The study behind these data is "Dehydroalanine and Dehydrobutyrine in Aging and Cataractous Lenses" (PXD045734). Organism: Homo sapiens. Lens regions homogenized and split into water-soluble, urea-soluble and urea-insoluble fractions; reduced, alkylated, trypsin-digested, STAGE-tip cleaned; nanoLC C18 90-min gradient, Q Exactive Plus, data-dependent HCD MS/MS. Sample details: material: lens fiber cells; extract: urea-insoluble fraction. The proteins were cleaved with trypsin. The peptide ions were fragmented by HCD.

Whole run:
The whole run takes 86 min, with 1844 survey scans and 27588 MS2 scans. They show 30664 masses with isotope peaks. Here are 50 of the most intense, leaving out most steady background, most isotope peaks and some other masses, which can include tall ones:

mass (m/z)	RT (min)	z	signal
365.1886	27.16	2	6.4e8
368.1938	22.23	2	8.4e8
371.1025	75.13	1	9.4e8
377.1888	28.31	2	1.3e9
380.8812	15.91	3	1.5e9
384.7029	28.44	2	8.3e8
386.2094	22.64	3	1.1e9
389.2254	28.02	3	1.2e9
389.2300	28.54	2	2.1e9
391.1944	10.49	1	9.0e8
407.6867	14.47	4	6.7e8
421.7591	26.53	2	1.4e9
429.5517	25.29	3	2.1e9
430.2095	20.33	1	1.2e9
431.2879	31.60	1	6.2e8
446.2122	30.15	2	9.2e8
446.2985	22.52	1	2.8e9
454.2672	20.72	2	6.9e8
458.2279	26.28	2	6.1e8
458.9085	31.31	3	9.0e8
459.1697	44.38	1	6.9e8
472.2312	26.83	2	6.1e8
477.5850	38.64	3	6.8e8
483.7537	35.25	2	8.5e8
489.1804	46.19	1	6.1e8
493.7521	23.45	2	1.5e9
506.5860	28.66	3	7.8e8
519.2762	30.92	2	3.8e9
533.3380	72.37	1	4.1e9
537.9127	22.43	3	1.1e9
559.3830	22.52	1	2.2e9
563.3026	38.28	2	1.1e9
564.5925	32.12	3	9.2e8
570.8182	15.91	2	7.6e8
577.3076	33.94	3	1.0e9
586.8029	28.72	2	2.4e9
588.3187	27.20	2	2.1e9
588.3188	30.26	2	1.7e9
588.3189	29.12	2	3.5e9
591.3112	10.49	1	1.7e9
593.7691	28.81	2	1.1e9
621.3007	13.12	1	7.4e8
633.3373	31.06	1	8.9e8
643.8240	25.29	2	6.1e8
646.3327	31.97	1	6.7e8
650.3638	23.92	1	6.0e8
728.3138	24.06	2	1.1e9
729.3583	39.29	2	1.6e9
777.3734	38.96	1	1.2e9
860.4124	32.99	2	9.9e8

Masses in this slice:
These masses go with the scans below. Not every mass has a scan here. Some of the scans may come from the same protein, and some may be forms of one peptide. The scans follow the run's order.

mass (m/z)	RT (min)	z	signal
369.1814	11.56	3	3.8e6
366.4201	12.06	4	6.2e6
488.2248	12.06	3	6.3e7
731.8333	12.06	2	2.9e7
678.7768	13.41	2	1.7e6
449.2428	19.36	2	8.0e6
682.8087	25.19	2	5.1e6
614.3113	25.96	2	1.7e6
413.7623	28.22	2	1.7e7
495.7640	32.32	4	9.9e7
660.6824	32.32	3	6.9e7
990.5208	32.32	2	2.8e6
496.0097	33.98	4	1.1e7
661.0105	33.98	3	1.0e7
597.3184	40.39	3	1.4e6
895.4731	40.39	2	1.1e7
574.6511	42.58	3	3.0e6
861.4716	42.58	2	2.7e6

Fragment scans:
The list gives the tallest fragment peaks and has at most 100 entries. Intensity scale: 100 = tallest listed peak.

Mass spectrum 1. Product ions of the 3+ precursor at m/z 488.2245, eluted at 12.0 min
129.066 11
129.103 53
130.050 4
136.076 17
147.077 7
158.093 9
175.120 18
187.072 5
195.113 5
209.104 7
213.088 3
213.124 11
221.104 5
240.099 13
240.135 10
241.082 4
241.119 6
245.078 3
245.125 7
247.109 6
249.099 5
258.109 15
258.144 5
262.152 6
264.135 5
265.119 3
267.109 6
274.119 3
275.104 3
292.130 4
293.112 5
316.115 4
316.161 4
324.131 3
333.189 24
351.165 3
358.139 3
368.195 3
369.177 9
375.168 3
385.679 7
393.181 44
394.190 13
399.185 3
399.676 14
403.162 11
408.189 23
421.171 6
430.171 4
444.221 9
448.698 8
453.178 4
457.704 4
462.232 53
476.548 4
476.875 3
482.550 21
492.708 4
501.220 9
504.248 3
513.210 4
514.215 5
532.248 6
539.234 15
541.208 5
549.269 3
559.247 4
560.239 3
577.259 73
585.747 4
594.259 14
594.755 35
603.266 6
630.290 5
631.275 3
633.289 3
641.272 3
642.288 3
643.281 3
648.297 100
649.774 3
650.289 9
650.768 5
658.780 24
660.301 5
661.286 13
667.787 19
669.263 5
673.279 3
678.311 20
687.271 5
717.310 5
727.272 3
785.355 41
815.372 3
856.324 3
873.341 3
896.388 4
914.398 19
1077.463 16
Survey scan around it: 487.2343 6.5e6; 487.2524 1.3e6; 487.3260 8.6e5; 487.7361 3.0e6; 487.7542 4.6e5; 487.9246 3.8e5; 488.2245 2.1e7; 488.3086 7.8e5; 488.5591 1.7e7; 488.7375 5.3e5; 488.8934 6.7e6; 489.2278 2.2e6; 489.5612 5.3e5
Ions assigned: 136.08 [imm Y]; 158.09 [y1-NH3]; 175.12 [y1]; 187.07 [int AD]; 209.10 [int HA]; 240.10 [int EQ-H2O]; 240.14 [b2-H2O]; 241.12 [b2-NH3]; 245.08 [int DE]; 245.13 [y2-NH3]; 249.10 [int EH-H2O]; 258.11 [int EQ]; 258.14 [b2]; 262.15 [y2]; 264.14 [int QY-CO]; 265.12 [int YE-CO]; 267.11 [int EH]; 275.10 [int YE-H2O]; 292.13 [int QY]; 293.11 [int YE]; 316.12 [int ADE]; 316.16 [y3-NH3]; 324.13 [int HAD]; 333.19 [y3]; 368.20 [b3-H2O]; 369.18 [b3-NH3]; 393.18 [y7^2]; 399.19 [b6-H2O^2]; 399.68 [b6-NH3^2]; 403.16 [int EQY-H2O]; 408.19 [b6^2]; 421.17 [int EQY]; 430.17 [int YEH]; 444.22 [y4-H2O]; 448.70 [y8-H2O^2]; 457.70 [y8^2]; 462.23 [y4]; 482.55 [precursor-NH3^3]; 492.71 [b8-NH3^2]; 501.22 [b8^2]; 539.23 [y9^2]; 549.27 [b4]; 559.25 [y5-H2O]; 577.26 [y5]; 594.26 [y10-H2O^2]; 594.76 [y10-NH3^2]; 603.27 [y10^2]; 630.29 [y6-H2O]; 631.28 [y6-NH3]; 648.30 [y6]; 658.78 [y11-H2O^2]; 660.30 [b5-H2O]; 661.29 [b5-NH3]; 667.79 [y11^2]; 678.31 [b5]; 785.36 [y7]; 815.37 [b6]; 896.39 [y8-H2O]; 914.40 [y8]; 1077.46 [y9]
Call: KEQYEHADEASR (99%)

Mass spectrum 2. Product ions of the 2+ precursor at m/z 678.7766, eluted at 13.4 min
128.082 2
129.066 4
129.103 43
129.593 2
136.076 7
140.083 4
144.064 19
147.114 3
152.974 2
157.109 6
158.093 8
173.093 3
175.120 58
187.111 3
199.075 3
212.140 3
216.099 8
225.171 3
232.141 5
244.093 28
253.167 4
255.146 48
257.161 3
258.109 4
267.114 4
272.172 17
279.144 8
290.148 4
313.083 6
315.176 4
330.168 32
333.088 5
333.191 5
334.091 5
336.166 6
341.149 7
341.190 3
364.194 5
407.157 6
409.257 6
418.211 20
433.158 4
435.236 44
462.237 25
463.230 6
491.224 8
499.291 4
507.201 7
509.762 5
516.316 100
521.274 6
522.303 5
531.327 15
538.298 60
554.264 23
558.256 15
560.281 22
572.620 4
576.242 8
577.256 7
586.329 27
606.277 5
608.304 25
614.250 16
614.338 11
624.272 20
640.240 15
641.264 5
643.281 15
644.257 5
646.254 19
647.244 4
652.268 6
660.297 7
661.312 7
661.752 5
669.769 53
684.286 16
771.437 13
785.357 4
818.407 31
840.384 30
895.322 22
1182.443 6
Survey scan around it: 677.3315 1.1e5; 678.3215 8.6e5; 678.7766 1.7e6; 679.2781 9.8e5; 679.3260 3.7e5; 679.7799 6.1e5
Relative to scan 1, the neutral mass is about 106.11 Da lighter. Shared peaks include that scan's y1, y3, y4, y5 and y7.
Ions assigned: 136.08 [imm Y]; 157.11 [y1-H2O]; 158.09 [y1-NH3]; 175.12 [y1]; 258.11 [b2]; 315.18 [y3-H2O]; 333.19 [y3]; 462.24 [y4]; 577.26 [y5]; 614.25 [y10^2]; 669.77 [precursor-H2O^2]; 785.36 [y7]; 895.32 [b7]; 1182.44 [b10]
Call: EQYEHADEASR, carrying a sodium ion in place of a proton (+21.982 Da) at an undetermined site (90%)

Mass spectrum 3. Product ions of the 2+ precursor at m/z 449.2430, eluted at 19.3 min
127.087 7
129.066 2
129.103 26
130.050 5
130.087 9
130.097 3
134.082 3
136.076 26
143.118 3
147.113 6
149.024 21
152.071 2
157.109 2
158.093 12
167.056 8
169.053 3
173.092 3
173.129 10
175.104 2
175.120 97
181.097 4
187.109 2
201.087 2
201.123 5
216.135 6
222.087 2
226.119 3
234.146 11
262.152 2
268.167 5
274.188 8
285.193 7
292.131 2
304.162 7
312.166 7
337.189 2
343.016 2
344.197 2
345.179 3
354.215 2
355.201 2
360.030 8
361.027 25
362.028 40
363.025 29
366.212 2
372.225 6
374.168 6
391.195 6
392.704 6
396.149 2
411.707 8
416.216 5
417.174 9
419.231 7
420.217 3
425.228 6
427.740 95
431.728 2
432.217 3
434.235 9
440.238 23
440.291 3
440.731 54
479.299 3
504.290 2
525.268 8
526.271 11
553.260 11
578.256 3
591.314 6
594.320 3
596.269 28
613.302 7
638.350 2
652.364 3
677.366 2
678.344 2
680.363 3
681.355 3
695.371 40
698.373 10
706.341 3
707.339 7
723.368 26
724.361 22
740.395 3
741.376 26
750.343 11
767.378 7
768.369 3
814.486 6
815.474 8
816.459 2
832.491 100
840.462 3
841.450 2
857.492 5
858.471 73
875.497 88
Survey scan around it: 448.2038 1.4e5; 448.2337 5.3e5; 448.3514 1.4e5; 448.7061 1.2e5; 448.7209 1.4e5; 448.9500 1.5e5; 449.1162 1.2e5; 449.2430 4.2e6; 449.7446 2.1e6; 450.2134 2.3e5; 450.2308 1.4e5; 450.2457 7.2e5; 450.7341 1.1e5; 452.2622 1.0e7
Ions assigned: 129.10 [a2]; 157.11 [y1-H2O]; 158.09 [y1-NH3]; 175.12 [y1]; 262.15 [y2]; 268.17 [b3-NH3]; 285.19 [b3]; 440.24 [precursor-H2O^2]; 440.73 [precursor-NH3^2]; 596.27 [y5-NH3]; 695.37 [a7]; 706.34 [b7-NH3]; 723.37 [b7]; 724.36 [y6-NH3]; 840.46 [y7]
Call: GVKTDLSR + a sodium ion in place of a proton (+21.982 Da) (site open) (90%)

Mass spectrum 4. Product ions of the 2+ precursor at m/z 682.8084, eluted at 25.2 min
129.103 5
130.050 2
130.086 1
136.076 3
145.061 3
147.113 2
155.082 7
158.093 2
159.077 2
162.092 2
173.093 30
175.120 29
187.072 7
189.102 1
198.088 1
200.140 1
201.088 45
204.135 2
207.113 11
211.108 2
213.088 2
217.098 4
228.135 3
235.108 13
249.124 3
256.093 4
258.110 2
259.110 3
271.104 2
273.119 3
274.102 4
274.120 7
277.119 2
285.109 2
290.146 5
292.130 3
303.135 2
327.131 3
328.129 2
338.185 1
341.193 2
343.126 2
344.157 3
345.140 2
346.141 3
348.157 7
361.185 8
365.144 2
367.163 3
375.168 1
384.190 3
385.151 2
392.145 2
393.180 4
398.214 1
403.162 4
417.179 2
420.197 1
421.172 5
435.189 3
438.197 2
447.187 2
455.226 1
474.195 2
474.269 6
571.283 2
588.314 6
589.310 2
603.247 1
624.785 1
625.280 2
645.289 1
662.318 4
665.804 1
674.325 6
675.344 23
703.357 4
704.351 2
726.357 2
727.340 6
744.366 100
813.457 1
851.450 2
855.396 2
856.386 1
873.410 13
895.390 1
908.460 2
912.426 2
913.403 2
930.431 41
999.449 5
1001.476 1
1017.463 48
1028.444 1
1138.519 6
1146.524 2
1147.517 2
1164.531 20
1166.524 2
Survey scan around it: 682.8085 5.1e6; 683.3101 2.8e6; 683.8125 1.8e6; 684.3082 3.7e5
Ions assigned: nothing assigned
Call: unidentified

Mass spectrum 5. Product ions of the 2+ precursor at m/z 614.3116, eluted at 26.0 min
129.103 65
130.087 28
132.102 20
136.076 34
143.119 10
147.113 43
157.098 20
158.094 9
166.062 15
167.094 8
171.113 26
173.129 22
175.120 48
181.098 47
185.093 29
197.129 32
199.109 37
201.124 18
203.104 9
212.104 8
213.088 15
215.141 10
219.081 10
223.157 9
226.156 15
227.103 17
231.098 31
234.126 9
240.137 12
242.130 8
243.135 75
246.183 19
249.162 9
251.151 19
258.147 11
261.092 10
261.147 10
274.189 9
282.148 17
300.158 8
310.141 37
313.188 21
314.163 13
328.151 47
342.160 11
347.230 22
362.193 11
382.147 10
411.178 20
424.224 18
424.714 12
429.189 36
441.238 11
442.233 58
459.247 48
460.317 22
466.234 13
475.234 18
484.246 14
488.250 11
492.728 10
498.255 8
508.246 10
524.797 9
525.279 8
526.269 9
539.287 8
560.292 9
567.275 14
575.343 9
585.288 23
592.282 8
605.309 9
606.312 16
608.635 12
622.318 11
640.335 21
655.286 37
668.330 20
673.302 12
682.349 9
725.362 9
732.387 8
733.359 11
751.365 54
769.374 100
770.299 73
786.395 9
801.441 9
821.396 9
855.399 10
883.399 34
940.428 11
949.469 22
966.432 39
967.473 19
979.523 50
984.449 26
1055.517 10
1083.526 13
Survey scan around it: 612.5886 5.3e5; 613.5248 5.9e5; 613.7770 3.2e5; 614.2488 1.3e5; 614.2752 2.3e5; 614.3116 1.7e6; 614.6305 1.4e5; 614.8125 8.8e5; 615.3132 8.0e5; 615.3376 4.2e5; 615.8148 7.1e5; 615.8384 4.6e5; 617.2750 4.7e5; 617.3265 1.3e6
Ions assigned: 132.10 [y1]; 157.10 [a2]; 185.09 [b2]; 243.14 [y2-H2O]; 261.15 [y2]; 282.15 [int TPT-H2O]; 300.16 [int TPT]; 310.14 [int PET-H2O]; 313.19 [b3]; 328.15 [int PET]; 362.19 [y3]; 424.22 [b4-H2O]; 424.71 [b8-H2O^2]; 441.24 [y4-H2O]; 442.23 [b4]; 459.25 [y4]; 475.23 [b9-H2O^2]; 484.25 [b9^2]; 539.29 [b5]; 560.29 [y5]; 605.31 [precursor-H2O^2]; 640.34 [a6]; 668.33 [b6]; 751.37 [b7-H2O]; 769.37 [b7]; 786.40 [y7]; 949.47 [b9-H2O]; 967.47 [b9]
Call: SPKEPETPTEL (99%)

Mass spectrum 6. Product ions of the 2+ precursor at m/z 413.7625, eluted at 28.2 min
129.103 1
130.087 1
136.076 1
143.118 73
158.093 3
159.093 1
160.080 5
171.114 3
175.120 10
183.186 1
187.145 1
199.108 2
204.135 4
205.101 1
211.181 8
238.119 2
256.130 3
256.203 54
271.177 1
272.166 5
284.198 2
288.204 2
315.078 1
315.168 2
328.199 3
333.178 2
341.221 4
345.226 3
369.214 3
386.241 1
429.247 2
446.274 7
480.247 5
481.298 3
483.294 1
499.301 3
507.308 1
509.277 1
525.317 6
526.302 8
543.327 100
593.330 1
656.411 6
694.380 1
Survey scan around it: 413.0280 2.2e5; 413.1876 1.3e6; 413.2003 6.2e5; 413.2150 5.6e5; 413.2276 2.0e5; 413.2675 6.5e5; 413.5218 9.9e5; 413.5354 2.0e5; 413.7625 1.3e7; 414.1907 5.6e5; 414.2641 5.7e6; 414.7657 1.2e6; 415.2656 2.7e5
Ions assigned: 143.12 [a1]; 158.09 [y1-NH3]; 171.11 [b1]; 175.12 [y1]; 199.11 [int PT]; 238.12 [int PTG-H2O]; 256.13 [int PTG]; 256.20 [a2]; 271.18 [y2-NH3]; 272.17 [y5^2]; 284.20 [b2]; 288.20 [y2]; 328.20 [y3-NH3]; 345.23 [y3]; 369.21 [int LPTG]; 429.25 [y4-NH3]; 446.27 [y4]; 525.32 [y5-H2O]; 526.30 [y5-NH3]; 543.33 [y5]; 656.41 [y6]
Call: [+57.0215]-LLPTGIR (90%)

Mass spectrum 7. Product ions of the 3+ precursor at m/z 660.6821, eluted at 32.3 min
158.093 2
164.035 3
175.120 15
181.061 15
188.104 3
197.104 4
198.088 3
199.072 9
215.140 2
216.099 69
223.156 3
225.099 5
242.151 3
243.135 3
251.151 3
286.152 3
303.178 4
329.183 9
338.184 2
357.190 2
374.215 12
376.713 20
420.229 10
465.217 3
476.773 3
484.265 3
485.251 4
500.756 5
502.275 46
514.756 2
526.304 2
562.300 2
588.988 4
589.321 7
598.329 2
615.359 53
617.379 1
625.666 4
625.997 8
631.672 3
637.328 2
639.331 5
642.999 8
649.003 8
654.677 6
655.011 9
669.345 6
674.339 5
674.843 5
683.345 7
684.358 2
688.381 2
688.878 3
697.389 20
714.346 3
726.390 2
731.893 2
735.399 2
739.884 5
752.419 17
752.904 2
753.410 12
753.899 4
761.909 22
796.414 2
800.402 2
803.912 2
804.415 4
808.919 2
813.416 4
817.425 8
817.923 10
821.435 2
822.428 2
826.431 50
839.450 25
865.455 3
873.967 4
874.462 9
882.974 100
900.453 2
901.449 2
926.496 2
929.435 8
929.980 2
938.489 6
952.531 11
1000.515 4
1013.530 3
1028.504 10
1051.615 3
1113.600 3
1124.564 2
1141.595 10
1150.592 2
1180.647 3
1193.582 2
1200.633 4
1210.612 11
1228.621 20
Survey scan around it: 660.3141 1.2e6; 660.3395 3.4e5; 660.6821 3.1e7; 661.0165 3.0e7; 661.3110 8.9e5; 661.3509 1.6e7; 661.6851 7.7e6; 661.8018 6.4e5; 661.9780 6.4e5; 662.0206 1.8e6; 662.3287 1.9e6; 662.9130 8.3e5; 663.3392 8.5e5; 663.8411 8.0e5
Ions assigned: 158.09 [y1-NH3]; 175.12 [y1]; 188.10 [a2]; 197.10 [int SH-CO]; 198.09 [b2-H2O]; 199.07 [b2-NH3]; 215.14 [int LE-CO]; 216.10 [b2]; 223.16 [int HL-CO]; 225.10 [int SH]; 242.15 [int QL]; 243.14 [int LE]; 251.15 [int HL]; 286.15 [y2-NH3]; 303.18 [y2]; 329.18 [b3]; 338.18 [int LSH]; 357.19 [y3-NH3]; 374.22 [y3]; 376.71 [y6^2]; 420.23 [y7^2]; 465.22 [b8^2]; 476.77 [y8^2]; 484.27 [y4-H2O]; 485.25 [y4-NH3]; 502.28 [y4]; 514.76 [b9^2]; 526.30 [y9^2]; 588.99 [y15^3]; 589.32 [y15^3 M+1]; 598.33 [y5-NH3]; 615.36 [y5]; 631.67 [y16^3]; 654.68 [precursor-H2O^3]; 655.01 [precursor-NH3^3]; 674.34 [b12-H2O^2]; 674.84 [b12-H2O^2 M+1]; 683.35 [b12^2]; 688.38 [y12-H2O^2]; 688.88 [y12-NH3^2]; 697.39 [y12^2]; 735.40 [y6-NH3]; 739.88 [b13^2]; 752.42 [y6]; 752.90 [y13-H2O^2]; 761.91 [y13^2]; 803.91 [b14^2]; 817.43 [y14-H2O^2]; 817.92 [y14-NH3^2]; 821.44 [y7-H2O]; 822.43 [y7-NH3]; 826.43 [y14^2]; 839.45 [y7]; 873.97 [y15-H2O^2]; 874.46 [y15-NH3^2]; 882.97 [y15^2]; 929.44 [b8]; 938.49 [y16-NH3^2]; 952.53 [y8]; 1000.52 [a9]; 1028.50 [b9]; 1113.60 [a10]; 1124.56 [b10-NH3]; 1141.60 [b10]; 1180.65 [y10]; 1200.63 [a11]; 1210.61 [b11-H2O]; 1228.62 [b11]
Call: SQLEEGREVLSHLQAQR (99%)

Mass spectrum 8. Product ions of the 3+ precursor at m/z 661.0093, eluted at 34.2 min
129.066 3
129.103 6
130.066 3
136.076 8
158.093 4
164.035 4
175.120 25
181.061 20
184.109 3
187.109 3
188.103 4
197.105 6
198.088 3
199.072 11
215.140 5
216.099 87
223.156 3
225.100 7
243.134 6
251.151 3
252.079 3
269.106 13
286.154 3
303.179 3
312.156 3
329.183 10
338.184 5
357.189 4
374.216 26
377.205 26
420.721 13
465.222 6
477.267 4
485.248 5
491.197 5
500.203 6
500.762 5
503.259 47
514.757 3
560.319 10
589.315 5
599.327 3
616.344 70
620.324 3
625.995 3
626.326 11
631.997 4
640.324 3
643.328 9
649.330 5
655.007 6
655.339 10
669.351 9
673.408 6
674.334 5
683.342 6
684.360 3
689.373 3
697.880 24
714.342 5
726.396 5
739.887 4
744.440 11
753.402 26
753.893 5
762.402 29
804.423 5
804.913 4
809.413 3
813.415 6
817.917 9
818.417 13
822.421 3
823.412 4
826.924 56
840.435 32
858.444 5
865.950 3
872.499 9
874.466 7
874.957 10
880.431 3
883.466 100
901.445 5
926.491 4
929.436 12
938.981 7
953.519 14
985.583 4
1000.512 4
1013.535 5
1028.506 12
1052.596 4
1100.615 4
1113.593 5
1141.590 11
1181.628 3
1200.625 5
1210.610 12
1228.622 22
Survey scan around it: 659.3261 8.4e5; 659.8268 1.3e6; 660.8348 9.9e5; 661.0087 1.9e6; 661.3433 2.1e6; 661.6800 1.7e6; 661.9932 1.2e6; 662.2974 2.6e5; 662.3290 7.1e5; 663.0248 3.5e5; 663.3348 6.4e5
Relative to scan 7, the neutral mass is about 0.98 Da heavier. The peaks in common include scan 7's b9^2, b10, b11, b12^2, b13^2, y1, y2 and y3. Moved by the same mass, divided by the ion's charge: that scan's y4 to 503.26, y5 to 616.34, y6 to 753.40, y6^2 to 377.21, y7 to 840.44.
Ions assigned: 158.09 [y1-NH3]; 175.12 [y1]; 188.10 [a2]; 197.11 [int SH-CO]; 198.09 [b2-H2O]; 199.07 [b2-NH3]; 215.14 [int LE-CO]; 216.10 [b2]; 223.16 [int HL-CO]; 225.10 [int SH]; 243.13 [int LE]; 251.15 [int HL]; 286.15 [y2-NH3]; 303.18 [y2]; 312.16 [b3-NH3]; 329.18 [b3]; 338.18 [int LSH]; 357.19 [y3-NH3]; 374.22 [y3]; 377.21 [y6^2]; 420.72 [y7^2]; 465.22 [b8^2]; 477.27 [y8^2]; 485.25 [y4-H2O]; 503.26 [y4]; 514.76 [b9^2]; 589.32 [y15^3]; 616.34 [y5]; 632.00 [y16^3]; 655.01 [precursor-H2O^3]; 655.34 [precursor-NH3^3]; 674.33 [b12-H2O^2]; 683.34 [b12^2]; 689.37 [y12-NH3^2]; 697.88 [y12^2]; 739.89 [b13^2]; 753.40 [y6]; 753.89 [y13-NH3^2]; 762.40 [y13^2]; 817.92 [y14-H2O^2]; 818.42 [y14-NH3^2]; 822.42 [y7-H2O]; 823.41 [y7-NH3]; 826.92 [y14^2]; 840.44 [y7]; 874.47 [y15-H2O^2]; 874.96 [y15-NH3^2]; 883.47 [y15^2]; 901.45 [a8]; 929.44 [b8]; 938.98 [y16-NH3^2]; 953.52 [y8]; 1000.51 [a9]; 1028.51 [b9]; 1052.60 [y9]; 1113.59 [a10]; 1141.59 [b10]; 1181.63 [y10]; 1200.63 [a11]; 1210.61 [b11-H2O]; 1228.62 [b11]
Call: SQLEEGREVLSHLQ[+0.9840]AQR (99%)

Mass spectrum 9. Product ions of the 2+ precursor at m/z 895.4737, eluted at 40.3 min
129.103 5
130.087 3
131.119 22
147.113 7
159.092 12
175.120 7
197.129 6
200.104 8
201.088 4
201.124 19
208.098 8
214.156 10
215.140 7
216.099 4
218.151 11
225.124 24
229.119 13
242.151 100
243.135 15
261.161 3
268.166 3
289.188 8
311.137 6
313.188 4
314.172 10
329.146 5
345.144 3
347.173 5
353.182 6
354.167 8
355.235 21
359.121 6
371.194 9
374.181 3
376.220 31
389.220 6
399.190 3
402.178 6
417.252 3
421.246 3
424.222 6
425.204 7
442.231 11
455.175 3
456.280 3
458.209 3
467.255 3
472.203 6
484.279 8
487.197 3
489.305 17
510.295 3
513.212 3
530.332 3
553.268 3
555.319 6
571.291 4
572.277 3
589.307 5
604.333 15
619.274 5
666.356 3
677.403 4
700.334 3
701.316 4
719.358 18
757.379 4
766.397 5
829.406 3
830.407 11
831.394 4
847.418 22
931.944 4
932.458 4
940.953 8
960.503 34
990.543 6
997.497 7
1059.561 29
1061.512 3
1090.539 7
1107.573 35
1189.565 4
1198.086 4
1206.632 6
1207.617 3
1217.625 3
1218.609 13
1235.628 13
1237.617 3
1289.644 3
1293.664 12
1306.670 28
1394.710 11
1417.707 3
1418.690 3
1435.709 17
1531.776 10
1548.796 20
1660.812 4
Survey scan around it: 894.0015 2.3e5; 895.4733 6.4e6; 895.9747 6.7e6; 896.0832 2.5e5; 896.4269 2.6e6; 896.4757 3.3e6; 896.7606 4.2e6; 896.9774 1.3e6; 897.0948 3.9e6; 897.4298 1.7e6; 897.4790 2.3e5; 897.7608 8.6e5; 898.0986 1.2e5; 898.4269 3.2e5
Ions assigned: 129.10 [y1-H2O]; 130.09 [y1-NH3]; 147.11 [y1]; 200.10 [int AQ]; 201.09 [int EA]; 201.12 [y2-NH3]; 214.16 [a2]; 215.14 [int LE-CO]; 218.15 [y2]; 225.12 [b2-NH3]; 229.12 [int DI]; 242.15 [b2]; 243.14 [int LE]; 261.16 [int FL]; 289.19 [y3]; 311.14 [int EAQ-H2O]; 314.17 [int LEA]; 329.15 [int EAQ]; 347.17 [int AQF]; 353.18 [int QLE-H2O]; 355.24 [b3]; 359.12 [int QDD]; 371.19 [int QLE]; 376.22 [y4]; 389.22 [int QFL]; 442.23 [int QLEA]; 456.28 [a4]; 467.26 [b4-NH3]; 472.20 [int LQDD]; 484.28 [b4]; 489.31 [y5]; 555.32 [b5]; 604.33 [y6]; 719.36 [y7]; 829.41 [y8-H2O]; 847.42 [y8]; 960.50 [y9]; 1090.54 [y10-NH3]; 1107.57 [y10]; 1217.63 [y11-H2O]; 1218.61 [y11-NH3]; 1235.63 [y11]; 1289.64 [y12-NH3]; 1306.67 [y12]; 1417.71 [y13-H2O]; 1418.69 [y13-NH3]; 1435.71 [y13]; 1531.78 [y14-NH3]; 1548.80 [y14]
Call: LQLEAQFLQDDISAAK (99%)

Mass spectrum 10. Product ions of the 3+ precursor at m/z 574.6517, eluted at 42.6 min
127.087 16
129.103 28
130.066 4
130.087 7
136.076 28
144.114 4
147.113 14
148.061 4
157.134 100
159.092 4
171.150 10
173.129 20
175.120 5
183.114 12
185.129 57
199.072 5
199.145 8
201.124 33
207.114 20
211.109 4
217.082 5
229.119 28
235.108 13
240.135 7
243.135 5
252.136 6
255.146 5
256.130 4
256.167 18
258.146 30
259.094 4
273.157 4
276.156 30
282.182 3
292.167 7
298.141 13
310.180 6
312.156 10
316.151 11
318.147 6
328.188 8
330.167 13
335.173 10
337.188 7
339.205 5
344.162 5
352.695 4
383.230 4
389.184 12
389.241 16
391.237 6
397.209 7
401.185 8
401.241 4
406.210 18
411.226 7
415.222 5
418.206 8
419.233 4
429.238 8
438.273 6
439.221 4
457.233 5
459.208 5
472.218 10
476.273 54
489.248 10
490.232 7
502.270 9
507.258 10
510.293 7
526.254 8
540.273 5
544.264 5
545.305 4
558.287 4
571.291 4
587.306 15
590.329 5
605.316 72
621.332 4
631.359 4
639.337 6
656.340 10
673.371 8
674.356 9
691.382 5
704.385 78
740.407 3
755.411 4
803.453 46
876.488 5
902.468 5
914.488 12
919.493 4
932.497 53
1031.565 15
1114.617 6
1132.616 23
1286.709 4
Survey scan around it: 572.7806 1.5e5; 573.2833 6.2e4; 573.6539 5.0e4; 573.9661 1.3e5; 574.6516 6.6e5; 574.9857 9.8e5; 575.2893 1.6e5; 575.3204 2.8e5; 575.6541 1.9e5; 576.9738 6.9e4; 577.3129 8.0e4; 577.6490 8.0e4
Ions assigned: 129.10 [y1-H2O]; 130.09 [y1-NH3]; 136.08 [imm Y]; 147.11 [y1]; 157.13 [a2]; 171.15 [int VV-CO]; 173.13 [int TV-CO]; 183.11 [int TV-H2O]; 185.13 [b2]; 199.07 [int ES-H2O]; 199.15 [int VV]; 201.12 [int TV]; 207.11 [int AY-CO]; 211.11 [int VE-H2O]; 217.08 [int ES]; 229.12 [int VE]; 235.11 [int AY]; 243.14 [int IE]; 255.15 [int K[+43.0058]T-H2O]; 256.17 [b3]; 258.15 [y2-H2O]; 273.16 [int K[+43.0058]T]; 276.16 [y2]; 298.14 [int VES-H2O]; 310.18 [int VEV-H2O]; 312.16 [int TVE-H2O]; 316.15 [int VES]; 328.19 [int VEV]; 330.17 [int TVE]; 335.17 [int YK[+43.0058]]; 337.19 [b6-H2O^2]; 352.70 [y6^2]; 389.24 [y3]; 391.24 [a4]; 406.21 [int AYK[+43.0058]]; 415.22 [int VVES]; 419.23 [b4]; 429.24 [int TVEV]; 457.23 [int EVVE]; 459.21 [int ESIE]; 476.27 [y4]; 507.26 [int AYK[+43.0058]T]; 587.31 [y5-H2O]; 590.33 [b5]; 605.32 [y5]; 673.37 [b6-H2O]; 674.36 [b6-NH3]; 691.38 [b6]; 704.39 [y6]; 803.45 [y7]; 902.47 [b8-NH3]; 914.49 [y8-H2O]; 919.49 [b8]; 932.50 [y8]; 1031.57 [y9]; 1132.62 [y10]
Call: ALAYK[+43.0058]TVEVVESIEK (90%)

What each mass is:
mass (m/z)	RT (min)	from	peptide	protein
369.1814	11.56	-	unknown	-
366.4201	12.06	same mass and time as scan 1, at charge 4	KEQYEHADEASR	BFSP1
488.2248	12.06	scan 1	KEQYEHADEASR	BFSP1
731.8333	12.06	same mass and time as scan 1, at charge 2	KEQYEHADEASR	BFSP1
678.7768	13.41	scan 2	EQYEHADEASR plus a sodium ion in place of a proton (+21.982 Da), site not determined	BFSP1
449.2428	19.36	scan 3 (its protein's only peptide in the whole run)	GVKTDLSR with a sodium ion in place of a proton (+21.982 Da) (unlocalised)	ZNF415 (rests on one peptide)
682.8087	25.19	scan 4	unknown	-
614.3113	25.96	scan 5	SPKEPETPTEL	BFSP1
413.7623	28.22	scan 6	[+57.0215]-LLPTGIR	LCTL (or a close relative)
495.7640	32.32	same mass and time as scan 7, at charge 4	SQLEEGREVLSHLQAQR	BFSP1
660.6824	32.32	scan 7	SQLEEGREVLSHLQAQR	BFSP1
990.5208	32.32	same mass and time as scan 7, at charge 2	SQLEEGREVLSHLQAQR	BFSP1
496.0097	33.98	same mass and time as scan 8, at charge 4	SQLEEGREVLSHLQ[+0.9840]AQR	BFSP1
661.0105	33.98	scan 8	SQLEEGREVLSHLQ[+0.9840]AQR	BFSP1
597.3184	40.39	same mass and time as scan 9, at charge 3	LQLEAQFLQDDISAAK	BFSP1
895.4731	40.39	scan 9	LQLEAQFLQDDISAAK	BFSP1
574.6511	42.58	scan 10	ALAYK[+43.0058]TVEVVESIEK	BFSP1
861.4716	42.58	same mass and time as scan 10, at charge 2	ALAYK[+43.0058]TVEVVESIEK	BFSP1

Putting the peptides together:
- Scans 1, 2, 5, 7, 8, 9 and 10: 6 peptides of Filensin (BFSP1, Q12934). These scans cover residues 12-23, 158-173, 223-239, 454-464 and 616-630 of its 665 residues.